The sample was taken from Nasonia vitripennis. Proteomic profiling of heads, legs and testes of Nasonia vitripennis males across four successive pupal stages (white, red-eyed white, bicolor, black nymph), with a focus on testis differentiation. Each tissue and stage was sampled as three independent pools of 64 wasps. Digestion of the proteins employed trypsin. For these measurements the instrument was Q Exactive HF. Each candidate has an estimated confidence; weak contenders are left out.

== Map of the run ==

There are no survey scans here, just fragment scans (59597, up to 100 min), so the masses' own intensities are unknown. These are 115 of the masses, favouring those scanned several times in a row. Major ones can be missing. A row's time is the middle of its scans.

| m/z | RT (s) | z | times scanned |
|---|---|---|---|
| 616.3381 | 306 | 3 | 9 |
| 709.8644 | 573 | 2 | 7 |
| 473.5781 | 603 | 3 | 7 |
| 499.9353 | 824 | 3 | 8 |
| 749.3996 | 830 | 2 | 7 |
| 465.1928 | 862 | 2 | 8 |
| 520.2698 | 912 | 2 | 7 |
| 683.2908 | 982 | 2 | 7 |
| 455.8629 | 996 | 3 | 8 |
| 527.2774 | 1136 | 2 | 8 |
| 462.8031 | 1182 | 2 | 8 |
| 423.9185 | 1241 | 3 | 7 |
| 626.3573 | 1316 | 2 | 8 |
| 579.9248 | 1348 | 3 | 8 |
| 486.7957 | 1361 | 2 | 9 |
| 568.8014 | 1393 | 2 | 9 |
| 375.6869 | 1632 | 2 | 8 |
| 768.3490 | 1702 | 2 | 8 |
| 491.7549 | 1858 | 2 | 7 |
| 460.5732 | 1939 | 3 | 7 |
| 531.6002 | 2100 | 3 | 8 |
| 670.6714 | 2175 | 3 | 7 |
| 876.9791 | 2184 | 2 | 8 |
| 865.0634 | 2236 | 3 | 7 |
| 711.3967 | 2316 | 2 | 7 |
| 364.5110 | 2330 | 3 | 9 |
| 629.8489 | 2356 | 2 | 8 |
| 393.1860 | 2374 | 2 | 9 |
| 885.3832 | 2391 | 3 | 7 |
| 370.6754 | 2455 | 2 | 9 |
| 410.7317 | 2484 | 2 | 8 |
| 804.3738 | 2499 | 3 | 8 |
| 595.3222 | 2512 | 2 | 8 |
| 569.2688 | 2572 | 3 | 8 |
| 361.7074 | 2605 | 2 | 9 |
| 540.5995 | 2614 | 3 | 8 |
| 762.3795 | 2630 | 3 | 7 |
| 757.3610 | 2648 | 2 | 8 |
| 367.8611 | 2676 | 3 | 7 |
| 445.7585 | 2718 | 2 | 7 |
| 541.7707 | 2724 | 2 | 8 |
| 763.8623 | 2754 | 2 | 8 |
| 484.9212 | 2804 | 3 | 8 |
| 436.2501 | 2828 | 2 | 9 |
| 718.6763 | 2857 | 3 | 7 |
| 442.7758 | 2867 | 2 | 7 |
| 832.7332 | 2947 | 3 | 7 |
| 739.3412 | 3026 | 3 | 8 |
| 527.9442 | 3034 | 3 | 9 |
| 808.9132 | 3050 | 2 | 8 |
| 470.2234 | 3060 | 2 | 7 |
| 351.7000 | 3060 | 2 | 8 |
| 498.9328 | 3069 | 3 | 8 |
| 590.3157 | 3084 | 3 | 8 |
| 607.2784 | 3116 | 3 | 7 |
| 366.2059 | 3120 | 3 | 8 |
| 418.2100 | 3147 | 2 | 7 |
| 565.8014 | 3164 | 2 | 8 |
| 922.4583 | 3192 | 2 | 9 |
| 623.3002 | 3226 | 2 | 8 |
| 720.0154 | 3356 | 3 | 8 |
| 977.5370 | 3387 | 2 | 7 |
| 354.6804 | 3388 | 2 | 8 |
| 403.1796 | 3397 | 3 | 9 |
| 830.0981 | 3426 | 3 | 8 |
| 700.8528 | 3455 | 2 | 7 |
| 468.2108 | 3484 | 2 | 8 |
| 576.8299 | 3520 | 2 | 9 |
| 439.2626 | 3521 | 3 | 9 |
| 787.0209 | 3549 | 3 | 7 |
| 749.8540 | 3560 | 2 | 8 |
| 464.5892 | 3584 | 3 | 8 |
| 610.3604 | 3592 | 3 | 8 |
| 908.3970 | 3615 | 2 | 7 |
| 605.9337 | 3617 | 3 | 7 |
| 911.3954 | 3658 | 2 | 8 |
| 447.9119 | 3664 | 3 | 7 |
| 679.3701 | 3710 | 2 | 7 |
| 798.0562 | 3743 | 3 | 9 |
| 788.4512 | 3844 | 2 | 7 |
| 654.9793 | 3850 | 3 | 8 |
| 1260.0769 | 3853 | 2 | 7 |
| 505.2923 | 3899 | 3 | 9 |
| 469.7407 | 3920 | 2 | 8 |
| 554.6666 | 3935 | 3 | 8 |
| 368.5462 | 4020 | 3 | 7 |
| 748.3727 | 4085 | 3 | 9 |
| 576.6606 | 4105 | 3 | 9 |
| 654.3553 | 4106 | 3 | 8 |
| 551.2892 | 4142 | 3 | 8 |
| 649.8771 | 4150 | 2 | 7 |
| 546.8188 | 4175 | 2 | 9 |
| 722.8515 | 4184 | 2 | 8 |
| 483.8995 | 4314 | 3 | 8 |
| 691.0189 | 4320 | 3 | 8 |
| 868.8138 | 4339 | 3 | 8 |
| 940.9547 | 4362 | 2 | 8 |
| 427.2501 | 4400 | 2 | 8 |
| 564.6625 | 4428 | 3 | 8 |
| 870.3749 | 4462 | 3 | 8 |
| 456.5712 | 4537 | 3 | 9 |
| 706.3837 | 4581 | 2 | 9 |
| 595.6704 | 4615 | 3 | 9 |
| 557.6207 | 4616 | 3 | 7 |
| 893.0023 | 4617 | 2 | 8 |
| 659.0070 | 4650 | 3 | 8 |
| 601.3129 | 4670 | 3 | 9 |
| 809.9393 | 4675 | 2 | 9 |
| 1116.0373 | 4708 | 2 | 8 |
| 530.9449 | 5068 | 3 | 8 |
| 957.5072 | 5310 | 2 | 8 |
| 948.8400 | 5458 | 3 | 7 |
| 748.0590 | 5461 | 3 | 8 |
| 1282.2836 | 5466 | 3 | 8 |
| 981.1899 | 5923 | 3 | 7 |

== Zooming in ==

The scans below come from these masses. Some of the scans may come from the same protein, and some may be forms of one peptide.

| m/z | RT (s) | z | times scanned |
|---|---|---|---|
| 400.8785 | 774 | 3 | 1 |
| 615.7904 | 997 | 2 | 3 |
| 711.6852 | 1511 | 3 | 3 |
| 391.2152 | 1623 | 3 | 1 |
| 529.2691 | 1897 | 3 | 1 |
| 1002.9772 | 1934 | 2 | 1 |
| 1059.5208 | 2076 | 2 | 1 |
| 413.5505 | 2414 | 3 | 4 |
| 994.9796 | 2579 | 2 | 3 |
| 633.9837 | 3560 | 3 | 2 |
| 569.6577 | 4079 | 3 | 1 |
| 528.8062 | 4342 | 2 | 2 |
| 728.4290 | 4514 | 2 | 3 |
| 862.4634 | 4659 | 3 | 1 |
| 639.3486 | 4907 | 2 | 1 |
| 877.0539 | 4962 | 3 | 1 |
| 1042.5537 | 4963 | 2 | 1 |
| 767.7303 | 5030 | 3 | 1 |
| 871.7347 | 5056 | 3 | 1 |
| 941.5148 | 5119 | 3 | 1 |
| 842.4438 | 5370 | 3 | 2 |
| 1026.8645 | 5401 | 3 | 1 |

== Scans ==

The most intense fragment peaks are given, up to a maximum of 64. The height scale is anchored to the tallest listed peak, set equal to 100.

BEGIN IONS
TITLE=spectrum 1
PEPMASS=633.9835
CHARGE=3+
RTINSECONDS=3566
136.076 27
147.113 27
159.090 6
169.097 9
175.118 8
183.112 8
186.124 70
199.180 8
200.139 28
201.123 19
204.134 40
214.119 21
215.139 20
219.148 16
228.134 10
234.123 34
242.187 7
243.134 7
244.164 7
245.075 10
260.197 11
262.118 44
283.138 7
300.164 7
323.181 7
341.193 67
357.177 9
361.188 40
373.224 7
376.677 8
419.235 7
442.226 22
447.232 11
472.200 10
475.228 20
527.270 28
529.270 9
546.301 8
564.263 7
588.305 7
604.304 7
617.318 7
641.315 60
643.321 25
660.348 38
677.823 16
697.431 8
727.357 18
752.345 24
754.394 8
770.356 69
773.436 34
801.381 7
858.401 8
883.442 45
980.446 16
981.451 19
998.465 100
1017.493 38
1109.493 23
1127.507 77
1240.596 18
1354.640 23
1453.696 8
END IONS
Assigned peaks: y1 = 147.113 | imm(W) = 159.090 | b2-NH3 = 169.097 | b2 = 186.124 | NI-CO internal = 200.139 | y2 = 204.134 | VN internal = 214.119 | IE-CO internal = 215.139 | NI internal = 228.134 | NF-CO internal = 234.123 | IE internal = 243.134 | ED internal = 245.075 | NF internal = 262.118 | b3-NH3 = 283.138 | b3 = 300.164 | y3-H2O = 323.181 | y3 = 341.193 | NIE internal = 357.177 | NFV internal = 361.188 | y6-H2O++ = 376.677 | y7++ = 442.226 | b4 = 447.232 | NIED internal = 472.200 | NFVN internal = 475.228 | y4 = 527.270 | b5-NH3 = 529.270 | b5 = 546.301 | y9++ = 564.263 | y5 = 641.315 | b6-NH3 = 643.321 | b6 = 660.348 | y11++ = 677.823 | y12++ = 727.357 | y6-H2O = 752.345 | y6 = 770.356 | b7 = 773.436 | y7 = 883.442 | y8-H2O = 980.446 | y8-NH3 = 981.451 | y8 = 998.465 | b9 = 1017.493 | y9-H2O = 1109.493 | y9 = 1127.507 | y10 = 1240.596 | y11 = 1354.640 | y12 = 1453.696
Peptide: GKNFVNIEDLENWHGK
Confidence: 0.99
Protein: transketolase (100115215, A0A7M7G1J0)

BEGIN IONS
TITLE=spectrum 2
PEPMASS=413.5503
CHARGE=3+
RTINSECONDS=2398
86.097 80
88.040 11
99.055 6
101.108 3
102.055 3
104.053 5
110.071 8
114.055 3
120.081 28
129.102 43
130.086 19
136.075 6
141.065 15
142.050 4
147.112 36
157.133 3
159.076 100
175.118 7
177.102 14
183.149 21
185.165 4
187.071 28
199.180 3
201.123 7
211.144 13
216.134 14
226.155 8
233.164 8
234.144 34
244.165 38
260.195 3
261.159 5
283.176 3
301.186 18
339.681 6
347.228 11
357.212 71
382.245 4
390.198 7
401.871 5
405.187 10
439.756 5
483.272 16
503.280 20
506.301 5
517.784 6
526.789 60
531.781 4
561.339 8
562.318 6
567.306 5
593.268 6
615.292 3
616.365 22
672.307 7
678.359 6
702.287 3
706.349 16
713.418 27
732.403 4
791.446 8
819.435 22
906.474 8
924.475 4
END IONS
Assigned peaks: imm(L/I) = 86.097 | a1 = 88.040 | imm(K) = 101.108 | imm(F) = 120.081 | y1-H2O = 129.102 | y1-NH3 = 130.086 | y1 = 147.112 | a2 = 159.076 | b2 = 187.071 | LS internal = 201.123 | y2-H2O = 216.134 | FI-CO internal = 233.164 | y2 = 234.144 | FI internal = 261.159 | y3 = 347.228 | y6++ = 382.245 | y7++ = 439.756 | y8++ = 483.272 | y9-H2O++ = 517.784 | y9++ = 526.789
Peptide: DASSDRFILSK
Confidence: 0.99
Protein: transketolase (100115215, A0A7M7G1J0)

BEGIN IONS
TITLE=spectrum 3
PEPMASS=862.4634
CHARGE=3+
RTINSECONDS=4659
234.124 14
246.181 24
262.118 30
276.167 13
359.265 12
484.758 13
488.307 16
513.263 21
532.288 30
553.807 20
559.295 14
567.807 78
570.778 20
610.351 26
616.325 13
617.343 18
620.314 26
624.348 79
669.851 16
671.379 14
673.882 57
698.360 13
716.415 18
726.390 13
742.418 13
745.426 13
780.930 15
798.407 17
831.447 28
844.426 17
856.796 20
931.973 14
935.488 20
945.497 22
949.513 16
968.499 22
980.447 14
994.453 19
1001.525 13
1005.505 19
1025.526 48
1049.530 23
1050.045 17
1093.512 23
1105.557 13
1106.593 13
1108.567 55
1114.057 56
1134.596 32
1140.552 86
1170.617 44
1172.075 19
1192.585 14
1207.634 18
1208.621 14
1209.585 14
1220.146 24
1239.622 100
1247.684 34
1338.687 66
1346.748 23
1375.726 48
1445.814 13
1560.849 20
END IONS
Assigned peaks: FN-CO internal = 234.124 | y2 = 246.181 | FN internal = 262.118 | y3 = 359.265 | y8++ = 484.758 | y4 = 488.307 | y9++ = 513.263 | b9++ = 532.288 | b10-NH3++ = 559.295 | b10++ = 567.807 | y10++ = 570.778 | y5 = 617.343 | y11++ = 620.314 | b11++ = 624.348 | y12++ = 669.851 | b12++ = 673.882 | y6 = 716.415 | y13++ = 726.390 | b6 = 745.426 | b14++ = 780.930 | y7 = 831.447 | precursor-NH3+++ = 856.796 | b17++ = 935.488 | b8 = 949.513 | y8 = 968.499 | y9 = 1025.526 | b19++ = 1049.530 | b20-NH3++ = 1105.557 | b20++ = 1114.057 | b10 = 1134.596 | y10 = 1140.552 | b21++ = 1170.617 | b22++ = 1220.146 | y11 = 1239.622 | b11 = 1247.684 | y12 = 1338.687 | b12 = 1346.748 | b13 = 1445.814 | b14 = 1560.849
Peptide: KRLEAFGFNALVVDGHDVEELVK
Confidence: 0.99
Protein: transketolase (100115215, A0A7M7G1J0)

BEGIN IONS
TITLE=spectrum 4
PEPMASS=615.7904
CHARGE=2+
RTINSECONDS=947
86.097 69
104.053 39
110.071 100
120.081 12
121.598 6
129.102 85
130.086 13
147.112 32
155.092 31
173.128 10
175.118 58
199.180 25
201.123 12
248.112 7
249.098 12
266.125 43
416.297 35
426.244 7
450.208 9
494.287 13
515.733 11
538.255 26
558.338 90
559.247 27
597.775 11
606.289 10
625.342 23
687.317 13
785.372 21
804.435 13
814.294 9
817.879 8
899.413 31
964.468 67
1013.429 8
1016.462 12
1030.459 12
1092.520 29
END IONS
Assigned peaks: imm(L/I) = 86.097 | imm(M) = 104.053 | imm(H) = 110.071 | y1-H2O = 129.102 | y1-NH3 = 130.086 | y1 = 147.112 | a2 = 173.128 | b2 = 201.123 | QH internal = 266.125 | y4 = 426.244 | y8++ = 450.208 | y9++ = 515.733 | y10++ = 559.247 | y6 = 625.342 | y7 = 785.372 | y8 = 899.413 | b9 = 1013.429 | y9 = 1030.459
Peptide: LSMNC[Carbamidomethyl]AQHAAK
Confidence: 0.99
Protein: NAD-dependent epimerase/dehydratase domain-containing protein (A0A7M7T8V4)

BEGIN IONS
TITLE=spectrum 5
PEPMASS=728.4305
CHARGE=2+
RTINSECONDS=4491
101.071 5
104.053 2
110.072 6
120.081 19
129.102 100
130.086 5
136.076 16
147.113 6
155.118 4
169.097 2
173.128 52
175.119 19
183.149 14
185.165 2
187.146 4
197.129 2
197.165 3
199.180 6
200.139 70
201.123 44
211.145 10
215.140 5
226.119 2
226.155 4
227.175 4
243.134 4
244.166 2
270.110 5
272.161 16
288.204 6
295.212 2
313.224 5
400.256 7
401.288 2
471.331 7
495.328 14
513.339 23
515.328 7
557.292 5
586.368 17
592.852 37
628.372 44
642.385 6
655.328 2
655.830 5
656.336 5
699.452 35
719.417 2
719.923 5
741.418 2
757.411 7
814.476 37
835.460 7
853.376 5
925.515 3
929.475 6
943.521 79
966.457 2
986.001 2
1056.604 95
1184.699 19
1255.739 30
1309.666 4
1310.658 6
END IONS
Assigned peaks: a2 = 173.128 | y1 = 175.119 | IL-CO internal = 199.180 | AK internal = 200.139 | b2 = 201.123 | LE-CO internal = 215.140 | IL internal = 227.175 | LE internal = 243.134 | a3 = 244.166 | b3 = 272.161 | y2 = 288.204 | AKL internal = 313.224 | b4 = 400.256 | y3 = 401.288 | b5-H2O = 495.328 | b5 = 513.339 | y4 = 515.328 | y5 = 586.368 | y10++ = 592.852 | y11++ = 628.372 | b6 = 642.385 | y6 = 699.452 | precursor-NH3++ = 719.923 | b7 = 757.411 | y7 = 814.476 | y8-H2O = 925.515 | y8 = 943.521 | y9 = 1056.604 | y10 = 1184.699 | y11 = 1255.739
Peptide: TVAKLEDLANILR
Confidence: 0.99
Protein: transketolase (100115215, A0A7M7G1J0)

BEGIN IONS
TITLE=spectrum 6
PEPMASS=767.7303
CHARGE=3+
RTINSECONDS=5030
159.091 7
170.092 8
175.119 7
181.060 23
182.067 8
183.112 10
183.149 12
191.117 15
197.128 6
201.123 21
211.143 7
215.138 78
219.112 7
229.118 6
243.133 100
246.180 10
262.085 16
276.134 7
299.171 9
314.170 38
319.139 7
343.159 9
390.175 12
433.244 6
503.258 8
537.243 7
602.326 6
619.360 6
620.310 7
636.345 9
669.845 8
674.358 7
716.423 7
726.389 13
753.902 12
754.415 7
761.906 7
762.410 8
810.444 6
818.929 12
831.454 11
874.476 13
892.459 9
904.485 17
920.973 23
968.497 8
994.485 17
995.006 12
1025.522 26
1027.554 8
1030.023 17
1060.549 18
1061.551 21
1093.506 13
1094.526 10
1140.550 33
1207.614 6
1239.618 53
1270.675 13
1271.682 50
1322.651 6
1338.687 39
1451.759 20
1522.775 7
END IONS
Relative to scan 3, this peptide measures about 284.20 Da lighter. Shared peaks include scan 3's y8, y9, y10, y11, y11++, y12, y12++ and y13++.
Assigned peaks: AF-CO internal = 191.117 | VE-CO internal = 201.123 | a2 = 215.138 | AF internal = 219.112 | VE internal = 229.118 | b2 = 243.133 | y2 = 246.180 | AFG internal = 276.134 | NAL internal = 299.171 | b3 = 314.170 | GFN internal = 319.139 | GFNA internal = 390.175 | y11++ = 620.310 | y12++ = 669.845 | y6 = 716.423 | y13++ = 726.389 | y14++ = 761.906 | y14++ 13C = 762.410 | y15++ = 818.929 | y16++ = 892.459 | y17++ = 920.973 | y8 = 968.497 | y9 = 1025.522 | y19++ = 1030.023 | y10 = 1140.550 | y11 = 1239.618 | y12 = 1338.687 | y13 = 1451.759
Peptide: LEAFGFNALVVDGHDVEELVK
Confidence: 0.99
Protein: transketolase (100115215, A0A7M7G1J0)

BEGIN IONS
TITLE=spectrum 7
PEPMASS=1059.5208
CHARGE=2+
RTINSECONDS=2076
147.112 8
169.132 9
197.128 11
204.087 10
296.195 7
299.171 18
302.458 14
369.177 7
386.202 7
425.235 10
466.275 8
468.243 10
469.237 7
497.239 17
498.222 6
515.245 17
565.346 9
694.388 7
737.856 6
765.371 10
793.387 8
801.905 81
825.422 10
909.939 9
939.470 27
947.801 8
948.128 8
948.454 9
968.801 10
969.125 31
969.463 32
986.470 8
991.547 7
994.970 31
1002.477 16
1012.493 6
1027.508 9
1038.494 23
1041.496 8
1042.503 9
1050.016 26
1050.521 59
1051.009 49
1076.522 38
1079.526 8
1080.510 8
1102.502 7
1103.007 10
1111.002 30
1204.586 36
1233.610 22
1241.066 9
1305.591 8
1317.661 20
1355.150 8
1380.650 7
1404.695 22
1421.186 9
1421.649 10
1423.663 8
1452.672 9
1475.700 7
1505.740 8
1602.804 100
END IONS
Assigned peaks: y1 = 147.112 | b3 = 299.171 | b4-NH3 = 369.177 | b4 = 386.202 | y3 = 466.275 | b5-H2O = 497.239 | b5-NH3 = 498.222 | b5 = 515.245 | y4 = 565.346 | y5 = 694.388 | y13-NH3++ = 793.387 | y13++ = 801.905 | y6 = 825.422 | y15++ = 909.939 | y7 = 939.470 | y17++ = 1002.477 | precursor-H2O++ = 1050.016 | precursor-NH3++ = 1050.521 | y8 = 1076.522 | y9 = 1204.586 | y10 = 1317.661 | y11 = 1404.695 | b13 = 1423.663 | y12 = 1505.740 | y13 = 1602.804
Peptide: LGQSEPTSLQHNMEVYRK as its M+1 isotope
Confidence: 0.99
Protein: transketolase (100115215, A0A7M7G1J0)

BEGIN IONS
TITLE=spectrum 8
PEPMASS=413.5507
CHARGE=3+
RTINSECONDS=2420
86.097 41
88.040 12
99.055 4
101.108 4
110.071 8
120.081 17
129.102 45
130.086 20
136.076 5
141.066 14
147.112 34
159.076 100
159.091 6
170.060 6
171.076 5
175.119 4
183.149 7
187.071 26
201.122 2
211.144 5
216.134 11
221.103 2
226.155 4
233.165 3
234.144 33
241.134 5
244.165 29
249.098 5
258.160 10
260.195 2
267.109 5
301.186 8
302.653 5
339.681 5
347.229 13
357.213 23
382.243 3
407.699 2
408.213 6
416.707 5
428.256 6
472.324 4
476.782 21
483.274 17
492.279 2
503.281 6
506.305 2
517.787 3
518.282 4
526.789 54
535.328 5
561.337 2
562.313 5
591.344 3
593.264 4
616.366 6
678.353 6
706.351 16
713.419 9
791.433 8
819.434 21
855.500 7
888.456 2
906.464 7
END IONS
The same precursor as scan 2 and at about the same time. Recurring here: that scan's b2, y1, y2, y3, y6++, y8++ and y9++.
Assigned peaks: imm(L/I) = 86.097 | a1 = 88.040 | imm(K) = 101.108 | imm(F) = 120.081 | y1-H2O = 129.102 | y1-NH3 = 130.086 | y1 = 147.112 | a2 = 159.076 | b2 = 187.071 | LS internal = 201.122 | y2-H2O = 216.134 | y2 = 234.144 | y3 = 347.229 | y6++ = 382.243 | y8++ = 483.274 | y9-H2O++ = 517.787 | y9++ = 526.789 | y10++ = 562.313
Peptide: DASSDRFILSK
Confidence: 0.99
Protein: transketolase (100115215, A0A7M7G1J0)

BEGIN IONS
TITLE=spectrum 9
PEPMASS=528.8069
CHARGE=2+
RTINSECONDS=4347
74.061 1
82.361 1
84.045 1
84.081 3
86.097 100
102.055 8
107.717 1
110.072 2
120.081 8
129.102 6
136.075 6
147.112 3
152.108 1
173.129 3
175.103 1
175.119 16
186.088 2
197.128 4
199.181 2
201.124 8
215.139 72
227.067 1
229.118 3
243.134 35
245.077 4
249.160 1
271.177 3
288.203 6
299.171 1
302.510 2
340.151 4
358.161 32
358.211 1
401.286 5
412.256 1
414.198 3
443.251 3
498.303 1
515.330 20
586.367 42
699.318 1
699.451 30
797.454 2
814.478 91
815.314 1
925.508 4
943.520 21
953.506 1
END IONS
Against scan 5, the neutral mass is about 399.25 Da lighter. Recurring here: scan 5's y1, y2, y3, y4, y5, y6, y7 and y8. Moved by the same mass: that scan's b6 to 243.134 (b2 here), b7 to 358.161 (b3 here).
Assigned peaks: imm(E-H2O) = 84.045 | imm(L/I) = 86.097 | imm(E) = 102.055 | y1 = 175.119 | AN internal = 186.088 | DL-CO internal = 201.124 | a2 = 215.139 | ED-H2O internal = 227.067 | DL internal = 229.118 | b2 = 243.134 | ED internal = 245.077 | y2-NH3 = 271.177 | y2 = 288.203 | LAN internal = 299.171 | b3-H2O = 340.151 | b3 = 358.161 | y3 = 401.286 | LANI internal = 412.256 | DLAN internal = 414.198 | y4-NH3 = 498.303 | y4 = 515.330 | y5 = 586.367 | y6 = 699.451 | y7-NH3 = 797.454 | y7 = 814.478 | y8-H2O = 925.508 | y8 = 943.520
Peptide: LEDLANILR
Confidence: 0.99
Protein: transketolase (100115215, A0A7M7G1J0)

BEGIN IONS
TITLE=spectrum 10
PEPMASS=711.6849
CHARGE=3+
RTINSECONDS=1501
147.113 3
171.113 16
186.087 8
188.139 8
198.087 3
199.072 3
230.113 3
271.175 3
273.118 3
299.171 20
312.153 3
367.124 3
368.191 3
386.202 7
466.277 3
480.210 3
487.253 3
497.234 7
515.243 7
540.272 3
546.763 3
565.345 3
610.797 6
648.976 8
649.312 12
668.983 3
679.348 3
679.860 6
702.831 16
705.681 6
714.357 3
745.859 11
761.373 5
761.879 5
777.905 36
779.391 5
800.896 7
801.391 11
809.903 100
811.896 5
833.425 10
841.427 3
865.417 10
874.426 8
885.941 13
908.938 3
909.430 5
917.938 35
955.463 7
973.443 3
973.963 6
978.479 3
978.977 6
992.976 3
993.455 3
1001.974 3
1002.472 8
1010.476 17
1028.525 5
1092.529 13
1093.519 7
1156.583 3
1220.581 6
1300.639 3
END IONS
Assigned peaks: y1 = 147.113 | b2 = 171.113 | GQ internal = 186.087 | a3 = 271.175 | GQS internal = 273.118 | b3 = 299.171 | b4-H2O = 368.191 | b4 = 386.202 | y3 = 466.277 | a5 = 487.253 | b5-H2O = 497.234 | b5 = 515.243 | y8++ = 546.763 | y4 = 565.345 | y9++ = 610.797 | precursor-H2O+++ = 705.681 | y12++ = 761.373 | y12++ 13C = 761.879 | y13-CH4SO++ = 777.905 | y13-H2O++ = 800.896 | y13-NH3++ = 801.391 | y13++ = 809.903 | y6 = 841.427 | y14-H2O++ = 865.417 | y14++ = 874.426 | y15-CH4SO++ = 885.941 | y15-H2O++ = 908.938 | y15-NH3++ = 909.430 | y15++ = 917.938 | y7 = 955.463 | y16-NH3++ = 973.443 | y17-CH4SO++ = 978.479 | y17-NH3++ = 1001.974 | y17++ = 1010.476 | y8-CH4SO = 1028.525 | y8 = 1092.529 | y9-CH4SO = 1156.583 | y9 = 1220.581
Peptide: LGQSEPTSLQHNM[Oxidation]EVYRK
Confidence: 0.99
Protein: transketolase (100115215, A0A7M7G1J0)

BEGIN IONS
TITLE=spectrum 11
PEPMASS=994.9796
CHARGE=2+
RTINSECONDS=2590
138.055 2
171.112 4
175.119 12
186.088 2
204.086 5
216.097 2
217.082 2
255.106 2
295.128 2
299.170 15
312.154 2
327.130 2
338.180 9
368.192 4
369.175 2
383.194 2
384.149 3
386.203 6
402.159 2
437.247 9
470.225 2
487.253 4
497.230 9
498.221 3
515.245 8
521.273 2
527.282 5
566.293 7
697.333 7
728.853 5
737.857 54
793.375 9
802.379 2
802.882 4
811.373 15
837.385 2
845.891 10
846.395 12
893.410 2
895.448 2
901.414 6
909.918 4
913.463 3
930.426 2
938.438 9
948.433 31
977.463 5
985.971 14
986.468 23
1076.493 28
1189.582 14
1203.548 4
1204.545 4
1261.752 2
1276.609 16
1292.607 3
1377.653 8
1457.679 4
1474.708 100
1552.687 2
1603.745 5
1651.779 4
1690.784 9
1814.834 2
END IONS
Relative to scan 10, this peptide measures about 144.09 Da lighter. Shared peaks include that scan's b2, b3, b4 and b5. Moved by the same mass, divided by the ion's charge: scan 10's y6 to 697.333 (y5 here), y7 to 811.373 (y6 here), y8 to 948.433 (y7 here), y9 to 1076.493 (y8 here), y13++ to 737.857 (y12++ here).
Assigned peaks: b2 = 171.112 | y1 = 175.119 | GQ internal = 186.088 | QS internal = 216.097 | SE internal = 217.082 | b3 = 299.170 | y2 = 338.180 | b4-H2O = 368.192 | b4-NH3 = 369.175 | b4 = 386.203 | GQSE internal = 402.159 | y3 = 437.247 | a5 = 487.253 | b5-H2O = 497.230 | b5-NH3 = 498.221 | b5 = 515.245 | PTSLQ internal = 527.282 | y4 = 566.293 | y5 = 697.333 | y12-H2O++ = 728.853 | y12++ = 737.857 | y13++ = 802.379 | y13++ 13C = 802.882 | y6 = 811.373 | y14-NH3++ = 837.385 | y14++ = 845.891 | y14++ 13C = 846.395 | b9-H2O = 895.448 | y15-NH3++ = 901.414 | y15++ = 909.918 | b9 = 913.463 | y7-H2O = 930.426 | y16++ = 938.438 | y7 = 948.433 | precursor-H2O++ = 985.971 | precursor-NH3++ = 986.468 | y8 = 1076.493 | y9 = 1189.582 | y10 = 1276.609 | b12 = 1292.607 | y11 = 1377.653 | y12-NH3 = 1457.679 | y12 = 1474.708 | b14 = 1552.687 | y13 = 1603.745 | b15 = 1651.779 | y14 = 1690.784 | b16 = 1814.834
Peptide: LGQSEPTSLQHNMEVYR
Confidence: 0.99
Protein: transketolase (100115215, A0A7M7G1J0)

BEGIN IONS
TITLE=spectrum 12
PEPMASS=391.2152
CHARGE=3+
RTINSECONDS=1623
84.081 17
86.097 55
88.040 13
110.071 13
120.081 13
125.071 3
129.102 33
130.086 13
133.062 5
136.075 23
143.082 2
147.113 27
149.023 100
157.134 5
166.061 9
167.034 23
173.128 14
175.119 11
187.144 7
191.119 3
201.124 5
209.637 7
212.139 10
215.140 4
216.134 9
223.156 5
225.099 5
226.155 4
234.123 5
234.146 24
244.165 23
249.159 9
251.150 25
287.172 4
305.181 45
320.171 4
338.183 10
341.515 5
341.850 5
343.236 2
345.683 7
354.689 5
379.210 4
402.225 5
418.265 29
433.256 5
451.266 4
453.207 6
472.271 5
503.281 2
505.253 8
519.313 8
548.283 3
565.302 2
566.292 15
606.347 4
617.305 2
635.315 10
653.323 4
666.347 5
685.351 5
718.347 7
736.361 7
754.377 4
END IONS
Assigned peaks: imm(K-NH3) = 84.081 | imm(L/I) = 86.097 | imm(D) = 88.040 | imm(H) = 110.071 | y1-H2O = 129.102 | y1-NH3 = 130.086 | y1 = 147.113 | TL-CO internal = 187.144 | y4-NH3++ = 201.124 | y4++ = 209.637 | TL internal = 215.140 | y2-H2O = 216.134 | a2 = 223.156 | HS internal = 225.099 | y2 = 234.146 | b2 = 251.150 | y3-H2O = 287.172 | y3 = 305.181 | b3-H2O = 320.171 | b3 = 338.183 | y4 = 418.265 | b4-H2O = 433.256 | b4 = 451.266 | HSLD internal = 453.207 | y5 = 519.313 | b5-H2O = 548.283 | b5 = 566.292 | y6 = 606.347 | b6-H2O = 635.315 | b6 = 653.323 | b7-H2O = 736.361 | b7 = 754.377
Peptide: IHSLDSTLASK
Confidence: 0.99
Protein: transketolase (100115215, A0A7M7G1J0)

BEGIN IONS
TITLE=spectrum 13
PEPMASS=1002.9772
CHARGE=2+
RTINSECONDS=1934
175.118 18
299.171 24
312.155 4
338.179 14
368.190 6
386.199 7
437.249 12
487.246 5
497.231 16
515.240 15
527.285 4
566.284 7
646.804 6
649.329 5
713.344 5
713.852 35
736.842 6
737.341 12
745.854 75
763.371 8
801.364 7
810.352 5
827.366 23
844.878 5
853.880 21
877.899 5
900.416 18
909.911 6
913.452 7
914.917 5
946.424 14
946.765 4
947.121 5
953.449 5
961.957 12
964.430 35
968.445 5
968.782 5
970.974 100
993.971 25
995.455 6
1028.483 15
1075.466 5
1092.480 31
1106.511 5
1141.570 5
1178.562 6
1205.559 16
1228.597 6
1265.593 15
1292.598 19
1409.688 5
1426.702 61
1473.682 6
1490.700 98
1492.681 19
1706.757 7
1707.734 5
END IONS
Compared with scan 11, this peptide measures about 16.00 Da heavier. Recurring here: that scan's b4, b5, b9, b12, y1, y2, y3 and y4. Moved by the same mass: scan 11's y6 to 827.366, y7 to 964.430, y8 to 1092.480, y9 to 1205.559, y12 to 1490.700.
Assigned peaks: y1 = 175.118 | b3 = 299.171 | y2 = 338.179 | b4-H2O = 368.190 | b4 = 386.199 | y3 = 437.249 | a5 = 487.246 | b5-H2O = 497.231 | b5 = 515.240 | y4 = 566.284 | b12++ = 646.804 | b7 = 713.344 | y12-CH4SO++ = 713.852 | y12-H2O++ = 736.842 | y12-NH3++ = 737.341 | y12++ = 745.854 | y13-H2O++ = 801.364 | y6-NH3 = 810.352 | y6 = 827.366 | y14-H2O++ = 844.878 | y14++ = 853.880 | b9 = 913.452 | y16++ = 946.424 | y7 = 964.430 | precursor-H2O++ = 993.971 | y8-CH4SO = 1028.483 | y8-NH3 = 1075.466 | y8 = 1092.480 | y9-CH4SO = 1141.570 | b11 = 1178.562 | y9 = 1205.559 | y10-CH4SO = 1228.597 | b12 = 1292.598 | y12-NH3 = 1473.682 | y12 = 1490.700 | y14 = 1706.757
Peptide: LGQSEPTSLQHNM[Oxidation]EVYR
Confidence: 0.99
Protein: transketolase (100115215, A0A7M7G1J0)

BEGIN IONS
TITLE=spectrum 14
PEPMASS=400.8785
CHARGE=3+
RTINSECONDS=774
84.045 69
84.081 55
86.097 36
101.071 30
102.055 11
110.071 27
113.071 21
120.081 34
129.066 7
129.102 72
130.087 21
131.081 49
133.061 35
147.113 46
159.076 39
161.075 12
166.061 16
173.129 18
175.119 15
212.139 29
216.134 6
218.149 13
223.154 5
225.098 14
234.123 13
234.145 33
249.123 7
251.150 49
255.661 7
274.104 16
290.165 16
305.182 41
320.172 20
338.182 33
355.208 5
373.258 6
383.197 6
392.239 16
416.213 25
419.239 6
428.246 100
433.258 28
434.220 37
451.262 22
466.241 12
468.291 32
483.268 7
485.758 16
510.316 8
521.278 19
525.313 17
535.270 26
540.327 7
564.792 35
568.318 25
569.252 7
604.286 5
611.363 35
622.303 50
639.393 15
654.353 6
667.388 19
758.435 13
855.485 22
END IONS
Assigned peaks: imm(E-H2O) = 84.045 | imm(K-NH3) = 84.081 | imm(L/I) = 86.097 | imm(Q) = 101.071 | imm(E) = 102.055 | imm(H) = 110.071 | y1-H2O = 129.102 | y1-NH3 = 130.087 | y1 = 147.113 | y2-H2O = 216.134 | a2 = 223.154 | y2 = 234.145 | b2 = 251.150 | b5++ = 290.165 | y3 = 305.182 | b3-H2O = 320.172 | b3 = 338.182 | y4-H2O = 416.213 | b4-H2O = 433.258 | y4 = 434.220 | b4 = 451.262 | HSLQ internal = 466.241 | y5 = 535.270 | y6-H2O = 604.286 | y6 = 622.303
Peptide: IHSLQSTEASK
Confidence: 0.99
Protein: a variant or close relative of transketolase (100115215, A0A7M7G1J0)
Further peaks fit a co-eluting peptide: ASADPFKQHAK (3+, m/z 400.54): b2 = 159.076 | y2 = 218.149 | y3 = 355.208 | y4 = 483.268 | y5 = 611.363 | y6 = 758.435 | y7 = 855.485

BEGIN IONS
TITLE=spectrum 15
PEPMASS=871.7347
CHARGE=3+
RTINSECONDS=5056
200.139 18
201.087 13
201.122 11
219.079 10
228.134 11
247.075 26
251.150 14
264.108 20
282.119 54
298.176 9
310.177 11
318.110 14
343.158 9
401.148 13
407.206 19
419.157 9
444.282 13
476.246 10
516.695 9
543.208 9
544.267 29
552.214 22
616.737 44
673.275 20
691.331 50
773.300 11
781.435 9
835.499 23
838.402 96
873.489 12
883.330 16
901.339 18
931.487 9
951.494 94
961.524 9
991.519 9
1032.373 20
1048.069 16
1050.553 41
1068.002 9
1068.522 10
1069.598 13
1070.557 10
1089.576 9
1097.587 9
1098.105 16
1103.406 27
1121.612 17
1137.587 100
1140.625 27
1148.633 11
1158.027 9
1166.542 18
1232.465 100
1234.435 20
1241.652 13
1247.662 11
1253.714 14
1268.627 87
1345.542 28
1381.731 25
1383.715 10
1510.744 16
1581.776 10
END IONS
Assigned peaks: AE internal = 201.087 | SM internal = 219.079 | b3-H2O = 264.108 | b3 = 282.119 | y3 = 407.206 | y7++ = 476.246 | b10++ = 516.695 | b11-H2O++ = 543.208 | y4 = 544.267 | b11++ = 552.214 | b12++ = 616.737 | b13++ = 673.275 | y5 = 691.331 | b15-H2O++ = 773.300 | y6 = 838.402 | b9-H2O = 883.330 | b9 = 901.339 | y7 = 951.494 | b10 = 1032.373 | y8 = 1050.553 | b11 = 1103.406 | y9 = 1137.587 | y20-NH3++ = 1158.027 | y20++ = 1166.542 | b12 = 1232.465 | y10 = 1268.627 | b13 = 1345.542 | y11 = 1381.731 | y12 = 1510.744 | y13 = 1581.776
Peptide: SGHPTSC[Carbamidomethyl]SSMAEIMSVLFFHTMR
Confidence: 0.90
Protein: transketolase (100115215, A0A7M7G1J0)
Further peaks fit a co-eluting peptide: MDATVNELEDIKIASFPTITLYK (3+, m/z 871.46): b2 = 247.075 | y2 = 310.177 | b3 = 318.110 | b4 = 419.157 | y10 = 1140.625 | y11 = 1253.714

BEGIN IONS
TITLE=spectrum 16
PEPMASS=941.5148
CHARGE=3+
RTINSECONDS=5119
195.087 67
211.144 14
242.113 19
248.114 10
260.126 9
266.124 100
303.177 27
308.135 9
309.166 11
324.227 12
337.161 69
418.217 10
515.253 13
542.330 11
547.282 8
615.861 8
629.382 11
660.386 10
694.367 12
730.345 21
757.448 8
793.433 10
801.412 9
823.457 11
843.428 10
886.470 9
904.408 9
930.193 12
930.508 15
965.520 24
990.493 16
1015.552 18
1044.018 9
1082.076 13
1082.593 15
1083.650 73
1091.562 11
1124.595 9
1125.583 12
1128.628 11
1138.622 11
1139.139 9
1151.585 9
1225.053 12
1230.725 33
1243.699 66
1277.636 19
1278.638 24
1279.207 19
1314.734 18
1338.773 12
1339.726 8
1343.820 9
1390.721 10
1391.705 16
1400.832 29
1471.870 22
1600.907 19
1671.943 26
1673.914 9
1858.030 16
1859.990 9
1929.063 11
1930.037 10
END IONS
Assigned peaks: b2 = 195.087 | PI internal = 211.144 | b3-H2O = 248.114 | b3 = 266.124 | a4 = 309.166 | PIL internal = 324.227 | b4 = 337.161 | y9++ = 542.330 | y10++ = 615.861 | b7 = 660.386 | y6 = 757.448 | b8 = 823.457 | b10 = 965.520 | y19++ = 1082.076 | y9 = 1083.650 | y20++ = 1138.622 | b11 = 1151.585 | y10 = 1230.725 | y22++ = 1243.699 | y23++ = 1279.207 | y24++ = 1314.734 | y11 = 1343.820 | y12 = 1400.832 | y13 = 1471.870 | y14 = 1600.907 | y15 = 1671.943 | y16 = 1858.030 | y17 = 1929.063
Peptide: GHAAPILYAAWAEAGLFPTKELLNLR
Confidence: 0.99
Protein: transketolase (100115215, A0A7M7G1J0)

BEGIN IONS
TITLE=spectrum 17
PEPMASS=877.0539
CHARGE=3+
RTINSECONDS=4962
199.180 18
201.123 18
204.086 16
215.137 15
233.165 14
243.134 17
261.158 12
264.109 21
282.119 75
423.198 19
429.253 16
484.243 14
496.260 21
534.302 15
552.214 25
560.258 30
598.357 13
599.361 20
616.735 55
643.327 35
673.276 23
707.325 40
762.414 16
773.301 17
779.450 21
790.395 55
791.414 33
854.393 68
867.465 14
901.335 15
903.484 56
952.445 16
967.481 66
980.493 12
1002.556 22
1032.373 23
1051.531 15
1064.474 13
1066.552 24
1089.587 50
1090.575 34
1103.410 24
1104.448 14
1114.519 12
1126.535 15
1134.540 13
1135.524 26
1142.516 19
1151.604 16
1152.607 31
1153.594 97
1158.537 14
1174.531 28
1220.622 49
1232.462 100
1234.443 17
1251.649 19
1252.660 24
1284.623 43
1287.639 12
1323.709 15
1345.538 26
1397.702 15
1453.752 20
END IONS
Compared with scan 15, this peptide measures about 15.96 Da heavier. Shared peaks include that scan's b9, b10, b11, b11++, b12, b12++, b13 and b13++. Moved by the same mass, divided by the ion's charge: scan 15's y11 to 1397.702, y20++ to 1174.531.
Assigned peaks: EI-CO internal = 215.137 | LF-CO internal = 233.165 | EI internal = 243.134 | LF internal = 261.158 | b3-H2O = 264.109 | b3 = 282.119 | y3 = 423.198 | y7++ = 484.243 | y4-CH4SO = 496.260 | b11++ = 552.214 | y4 = 560.258 | b12++ = 616.735 | y5-CH4SO = 643.327 | b13++ = 673.276 | y5 = 707.325 | b15-H2O++ = 773.301 | y13-H2O++ = 790.395 | y6 = 854.393 | b9 = 901.335 | y7-CH4SO = 903.484 | y7 = 967.481 | b10 = 1032.373 | y8 = 1066.552 | y9-CH4SO = 1089.587 | b11 = 1103.410 | y9 = 1153.594 | y20++ = 1174.531 | y10-CH4SO = 1220.622 | b12 = 1232.462 | y10 = 1284.623 | b13 = 1345.538 | y11 = 1397.702
Peptide: SGHPTSC[Carbamidomethyl]SSMAEIMSVLFFHTM[Oxidation]R
Confidence: 0.90
Protein: transketolase (100115215, A0A7M7G1J0)

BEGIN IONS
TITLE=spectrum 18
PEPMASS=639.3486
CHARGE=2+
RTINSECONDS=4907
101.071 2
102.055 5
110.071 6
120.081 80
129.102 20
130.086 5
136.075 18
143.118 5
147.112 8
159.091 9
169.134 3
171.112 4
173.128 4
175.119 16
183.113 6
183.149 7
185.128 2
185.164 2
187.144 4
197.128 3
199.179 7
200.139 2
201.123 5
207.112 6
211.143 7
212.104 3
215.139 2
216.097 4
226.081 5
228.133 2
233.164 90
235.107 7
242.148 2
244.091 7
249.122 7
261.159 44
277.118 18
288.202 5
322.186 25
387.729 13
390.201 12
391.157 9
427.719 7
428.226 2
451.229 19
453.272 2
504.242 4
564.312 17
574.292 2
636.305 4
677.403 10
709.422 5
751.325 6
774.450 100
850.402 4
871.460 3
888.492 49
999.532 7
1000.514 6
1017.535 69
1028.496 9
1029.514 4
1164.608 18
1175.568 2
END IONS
Assigned peaks: imm(E) = 102.055 | imm(F) = 120.081 | y1 = 175.119 | PL-CO internal = 183.149 | PL internal = 211.143 | NP internal = 212.104 | EN-CO internal = 216.097 | EN-H2O internal = 226.081 | a2 = 233.164 | EN internal = 244.091 | FE-CO internal = 249.122 | b2 = 261.159 | FE internal = 277.118 | y2 = 322.186 | y6++ = 387.729 | b3 = 390.201 | y3 = 451.229 | PLIE internal = 453.272 | b4 = 504.242 | y4 = 564.312 | y9-NH3++ = 574.292 | y5 = 677.403 | y6 = 774.450 | y7-NH3 = 871.460 | y7 = 888.492 | y8-H2O = 999.532 | y8-NH3 = 1000.514 | y8 = 1017.535 | y9 = 1164.608
Peptide: IFENPLIEFR
Confidence: 0.99
Protein: NAD-dependent epimerase/dehydratase domain-containing protein (A0A7M7T8V4)

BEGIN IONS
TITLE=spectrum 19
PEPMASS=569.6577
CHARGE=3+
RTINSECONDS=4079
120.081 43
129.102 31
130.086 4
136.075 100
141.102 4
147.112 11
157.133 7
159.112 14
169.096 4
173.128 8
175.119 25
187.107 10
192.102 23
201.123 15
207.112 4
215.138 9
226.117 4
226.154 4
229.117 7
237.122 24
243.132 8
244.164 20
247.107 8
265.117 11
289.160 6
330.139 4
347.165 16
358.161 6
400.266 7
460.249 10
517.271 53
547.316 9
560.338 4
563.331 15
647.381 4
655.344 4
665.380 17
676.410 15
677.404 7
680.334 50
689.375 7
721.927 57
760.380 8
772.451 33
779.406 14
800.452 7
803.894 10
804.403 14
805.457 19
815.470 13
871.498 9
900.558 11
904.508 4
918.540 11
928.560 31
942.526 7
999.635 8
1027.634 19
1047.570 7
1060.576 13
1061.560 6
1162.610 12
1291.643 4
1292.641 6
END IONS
Assigned peaks: imm(Y) = 136.075 | PA-CO internal = 141.102 | PA internal = 169.096 | y1 = 175.119 | TI internal = 215.138 | a2 = 237.122 | b2-H2O = 247.107 | b2 = 265.117 | y3-NH3 = 330.139 | y3 = 347.165 | y4 = 460.249 | y5 = 517.271 | b5 = 647.381 | y12++ = 665.380 | y6 = 680.334 | y13++ = 721.927 | y14++ = 772.451 | y7 = 779.406 | b7 = 815.470 | a8 = 900.558 | b8 = 928.560 | a9 = 999.635 | b9 = 1027.634 | y10 = 1060.576
Peptide: YTILRPAIVYGIGDR
Confidence: 0.99
Protein: NAD-dependent epimerase/dehydratase domain-containing protein (A0A7M7T8V4)
Further peaks fit a co-eluting peptide: VSDLEDELELYRPK (3+, m/z 569.29): y1 = 147.112 | b2 = 187.107 | y2 = 244.164 | y3 = 400.266 | y4 = 563.331 | y5 = 676.410 | y6 = 805.457 | y7 = 918.540 | y9 = 1162.610 | y10 = 1291.643

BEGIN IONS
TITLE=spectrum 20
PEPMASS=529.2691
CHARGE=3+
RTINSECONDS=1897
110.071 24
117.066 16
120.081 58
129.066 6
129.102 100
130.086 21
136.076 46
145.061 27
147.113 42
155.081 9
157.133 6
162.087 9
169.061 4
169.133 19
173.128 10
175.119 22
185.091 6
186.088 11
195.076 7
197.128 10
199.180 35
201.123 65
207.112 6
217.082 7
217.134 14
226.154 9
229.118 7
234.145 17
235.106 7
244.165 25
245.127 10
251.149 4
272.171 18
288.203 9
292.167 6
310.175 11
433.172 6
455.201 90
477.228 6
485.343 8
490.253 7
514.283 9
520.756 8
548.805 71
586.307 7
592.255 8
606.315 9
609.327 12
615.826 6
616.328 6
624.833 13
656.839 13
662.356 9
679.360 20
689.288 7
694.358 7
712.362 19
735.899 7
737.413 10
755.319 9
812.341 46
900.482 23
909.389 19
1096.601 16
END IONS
Assigned peaks: a2 = 117.066 | y1-H2O = 129.102 | y1-NH3 = 130.086 | imm(Y) = 136.076 | b2 = 145.061 | y1 = 147.113 | a3 = 245.127 | y2-H2O = 292.167 | y2 = 310.175 | y9++ = 548.805 | y10++ = 606.315 | y5 = 609.327 | y11++ = 656.839 | y12-NH3++ = 712.362 | y6 = 737.413 | y7 = 900.482 | y9 = 1096.601
Peptide: SGQTDPVYKEGIYK as its M+1 isotope
Confidence: 0.99
Protein: NAD-dependent epimerase/dehydratase domain-containing protein (A0A7M7T8V4)

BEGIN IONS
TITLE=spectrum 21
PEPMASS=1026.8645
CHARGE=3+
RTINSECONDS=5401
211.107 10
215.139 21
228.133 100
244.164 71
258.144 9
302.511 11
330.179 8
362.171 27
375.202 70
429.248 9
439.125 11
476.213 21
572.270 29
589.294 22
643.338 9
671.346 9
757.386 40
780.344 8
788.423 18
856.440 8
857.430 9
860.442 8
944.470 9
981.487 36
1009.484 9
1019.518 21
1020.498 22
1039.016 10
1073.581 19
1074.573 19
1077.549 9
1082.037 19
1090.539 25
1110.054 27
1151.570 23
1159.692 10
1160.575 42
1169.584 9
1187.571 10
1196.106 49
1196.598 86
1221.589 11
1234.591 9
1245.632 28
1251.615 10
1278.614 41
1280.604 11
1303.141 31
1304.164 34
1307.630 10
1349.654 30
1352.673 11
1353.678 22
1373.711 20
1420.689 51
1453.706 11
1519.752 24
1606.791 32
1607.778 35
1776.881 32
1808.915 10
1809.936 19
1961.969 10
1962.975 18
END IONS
Assigned peaks: b2-NH3 = 211.107 | b2 = 228.133 | GSL internal = 258.144 | FVD internal = 362.171 | b3 = 375.202 | NFVD internal = 476.213 | y4 = 572.270 | b5 = 589.294 | b6-NH3 = 671.346 | y6 = 757.386 | y7 = 856.440 | b8 = 860.442 | y18-NH3++ = 944.470 | y19++ = 981.487 | y8 = 1019.518 | y9 = 1090.539 | y22++ = 1110.054 | y23-H2O++ = 1151.570 | y23++ = 1160.575 | y24-NH3++ = 1187.571 | y24++ = 1196.106 | y24++ 13C = 1196.598 | y10 = 1221.589 | y25++ = 1245.632 | y11 = 1278.614 | y26++ = 1303.141 | y12 = 1349.654 | y27++ = 1352.673 | y13 = 1420.689 | y14 = 1519.752 | y15 = 1606.791 | y17 = 1776.881 | y19 = 1961.969 | y19 13C = 1962.975
Peptide: LNFVDVATGSLGQGLSVAAGMAYVGKYFDK
Confidence: 0.90
Protein: transketolase (100115215, A0A7M7G1J0)

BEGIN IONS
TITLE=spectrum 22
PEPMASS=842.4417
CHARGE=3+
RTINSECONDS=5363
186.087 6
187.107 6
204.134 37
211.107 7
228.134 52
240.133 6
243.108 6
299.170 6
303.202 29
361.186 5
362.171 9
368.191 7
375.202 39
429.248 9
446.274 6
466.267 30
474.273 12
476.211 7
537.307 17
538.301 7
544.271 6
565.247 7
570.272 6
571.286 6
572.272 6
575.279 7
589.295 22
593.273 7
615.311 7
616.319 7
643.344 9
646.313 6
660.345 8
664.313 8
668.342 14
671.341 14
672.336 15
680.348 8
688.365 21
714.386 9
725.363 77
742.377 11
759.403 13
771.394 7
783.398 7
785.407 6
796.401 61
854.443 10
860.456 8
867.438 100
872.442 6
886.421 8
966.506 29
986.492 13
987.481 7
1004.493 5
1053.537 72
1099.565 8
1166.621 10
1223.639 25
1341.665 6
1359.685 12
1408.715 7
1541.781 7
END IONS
Compared with scan 21, the neutral mass is about 553.27 Da lighter. Recurring here: scan 21's b2, b3, b5 and b8. Moved by the same mass: that scan's y11 to 725.363 (y7 here), y12 to 796.401 (y8 here), y13 to 867.438 (y9 here), y14 to 966.506 (y10 here), y15 to 1053.537 (y11 here).
Assigned peaks: GQ internal = 186.087 | y2-NH3 = 187.107 | y2 = 204.134 | b2-NH3 = 211.107 | b2 = 228.134 | GQG internal = 243.108 | LGQ internal = 299.170 | y3 = 303.202 | NFV internal = 361.186 | FVD internal = 362.171 | b3 = 375.202 | a4 = 446.274 | y4 = 466.267 | b4 = 474.273 | NFVD internal = 476.211 | y5 = 537.307 | b5-H2O = 571.286 | b5-NH3 = 572.272 | b5 = 589.295 | y6 = 668.342 | b6-NH3 = 671.341 | b6 = 688.365 | y7 = 725.363 | b7-NH3 = 742.377 | b7 = 759.403 | y8 = 796.401 | b8 = 860.456 | y9 = 867.438 | y10 = 966.506 | b10-H2O = 986.492 | b10-NH3 = 987.481 | y11 = 1053.537 | y12 = 1166.621 | y13 = 1223.639 | b14-H2O = 1341.665 | b14 = 1359.685 | y15 = 1408.715 | b16-H2O = 1541.781
Peptide: LNFVDVATGSLGQGLSVAAGMAYVGK
Confidence: 0.99
Protein: transketolase (100115215, A0A7M7G1J0)

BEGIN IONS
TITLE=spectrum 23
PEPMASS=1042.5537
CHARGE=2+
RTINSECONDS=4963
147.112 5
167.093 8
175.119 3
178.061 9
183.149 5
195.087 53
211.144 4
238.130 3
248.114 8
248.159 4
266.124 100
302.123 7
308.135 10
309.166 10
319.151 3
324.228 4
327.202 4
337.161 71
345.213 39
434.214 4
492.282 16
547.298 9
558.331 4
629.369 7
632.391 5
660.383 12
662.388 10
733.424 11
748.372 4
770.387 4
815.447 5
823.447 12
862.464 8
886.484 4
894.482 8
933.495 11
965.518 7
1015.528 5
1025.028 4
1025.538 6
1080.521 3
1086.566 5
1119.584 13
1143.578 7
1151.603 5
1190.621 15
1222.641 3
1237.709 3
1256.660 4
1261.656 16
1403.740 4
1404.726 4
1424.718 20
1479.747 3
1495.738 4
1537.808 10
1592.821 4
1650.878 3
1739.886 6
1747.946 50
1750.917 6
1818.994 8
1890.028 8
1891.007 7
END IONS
Compared with scan 16, this peptide measures about 738.43 Da lighter. Shared peaks include that scan's b2, b3, b4, b7, b8, b10 and b11. Moved by the same mass: scan 16's y9 to 345.213 (y3 here), y12 to 662.388 (y6 here), y13 to 733.424 (y7 here), y14 to 862.464 (y8 here), y15 to 933.495 (y9 here).
Assigned peaks: y1 = 147.112 | a2 = 167.093 | PI-CO internal = 183.149 | b2 = 195.087 | PI internal = 211.144 | a3 = 238.130 | b3-H2O = 248.114 | y2 = 248.159 | b3 = 266.124 | a4 = 309.166 | b4-H2O = 319.151 | PIL internal = 324.228 | y3-H2O = 327.202 | b4 = 337.161 | y3 = 345.213 | b5 = 434.214 | y4 = 492.282 | b6 = 547.298 | PILYA internal = 558.331 | PILYAA internal = 629.369 | a7 = 632.391 | b7 = 660.383 | y6 = 662.388 | y7 = 733.424 | b8 = 823.447 | y8 = 862.464 | b9 = 894.482 | y9 = 933.495 | b10 = 965.518 | y10 = 1119.584 | b11 = 1151.603 | y11 = 1190.621 | b12 = 1222.641 | y12 = 1261.656 | y13 = 1424.718 | b15 = 1479.747 | y14 = 1537.808 | b16 = 1592.821 | y15 = 1650.878 | b17 = 1739.886 | y16 = 1747.946 | y17 = 1818.994 | y18 = 1890.028
Peptide: GHAAPILYAAWAEAGLFPTK
Confidence: 0.99
Protein: transketolase (100115215, A0A7M7G1J0)

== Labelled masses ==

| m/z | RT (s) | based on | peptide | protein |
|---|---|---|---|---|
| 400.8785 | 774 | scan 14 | IHSLQSTEASK | a variant or close relative of transketolase (A0A7M7G1J0) |
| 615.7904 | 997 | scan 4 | LSMNC[Carbamidomethyl]AQHAAK | NAD-dependent epimerase/dehydratase domain-containing protein (A0A7M7T8V4) |
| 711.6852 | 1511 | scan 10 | LGQSEPTSLQHNM[Oxidation]EVYRK | transketolase (A0A7M7G1J0) |
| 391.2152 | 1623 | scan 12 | IHSLDSTLASK | transketolase (A0A7M7G1J0) |
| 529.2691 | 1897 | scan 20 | SGQTDPVYKEGIYK as its M+1 isotope | NAD-dependent epimerase/dehydratase domain-containing protein (A0A7M7T8V4) |
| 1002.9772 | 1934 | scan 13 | LGQSEPTSLQHNM[Oxidation]EVYR | transketolase (A0A7M7G1J0) |
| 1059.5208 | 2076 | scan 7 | LGQSEPTSLQHNMEVYRK as its M+1 isotope | transketolase (A0A7M7G1J0) |
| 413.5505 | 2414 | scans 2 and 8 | DASSDRFILSK | transketolase (A0A7M7G1J0) |
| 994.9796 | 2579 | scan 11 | LGQSEPTSLQHNMEVYR | transketolase (A0A7M7G1J0) |
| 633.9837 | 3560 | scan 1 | GKNFVNIEDLENWHGK | transketolase (A0A7M7G1J0) |
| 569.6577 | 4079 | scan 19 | YTILRPAIVYGIGDR | NAD-dependent epimerase/dehydratase domain-containing protein (A0A7M7T8V4) |
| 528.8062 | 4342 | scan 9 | LEDLANILR | transketolase (A0A7M7G1J0) |
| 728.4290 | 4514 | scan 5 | TVAKLEDLANILR | transketolase (A0A7M7G1J0) |
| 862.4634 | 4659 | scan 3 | KRLEAFGFNALVVDGHDVEELVK | transketolase (A0A7M7G1J0) |
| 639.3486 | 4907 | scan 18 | IFENPLIEFR | NAD-dependent epimerase/dehydratase domain-containing protein (A0A7M7T8V4) |
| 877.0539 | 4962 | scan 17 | SGHPTSC[Carbamidomethyl]SSMAEIMSVLFFHTM[Oxidation]R | transketolase (A0A7M7G1J0) |
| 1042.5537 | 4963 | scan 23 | GHAAPILYAAWAEAGLFPTK | transketolase (A0A7M7G1J0) |
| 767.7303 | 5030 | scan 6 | LEAFGFNALVVDGHDVEELVK | transketolase (A0A7M7G1J0) |
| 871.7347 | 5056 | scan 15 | SGHPTSC[Carbamidomethyl]SSMAEIMSVLFFHTMR | transketolase (A0A7M7G1J0) |
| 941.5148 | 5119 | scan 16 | GHAAPILYAAWAEAGLFPTKELLNLR | transketolase (A0A7M7G1J0) |
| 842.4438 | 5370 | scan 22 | LNFVDVATGSLGQGLSVAAGMAYVGK | transketolase (A0A7M7G1J0) |
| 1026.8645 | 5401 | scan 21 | LNFVDVATGSLGQGLSVAAGMAYVGKYFDK | transketolase (A0A7M7G1J0) |

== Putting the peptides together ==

- Scans 1, 2, 3, 5, 6, 7, 8, 9, 10, 11, 12, 13, 14, 15, 16, 17, 21, 22 and 23: 15 peptides of transketolase (100115215, A0A7M7G1J0) or of its close relatives.
- Scans 4, 18, 19 and 20: 4 peptides of NAD-dependent epimerase/dehydratase domain-containing protein (A0A7M7T8V4). These scans cover residues 59-68, 100-124 and 177-191 of its 374 residues.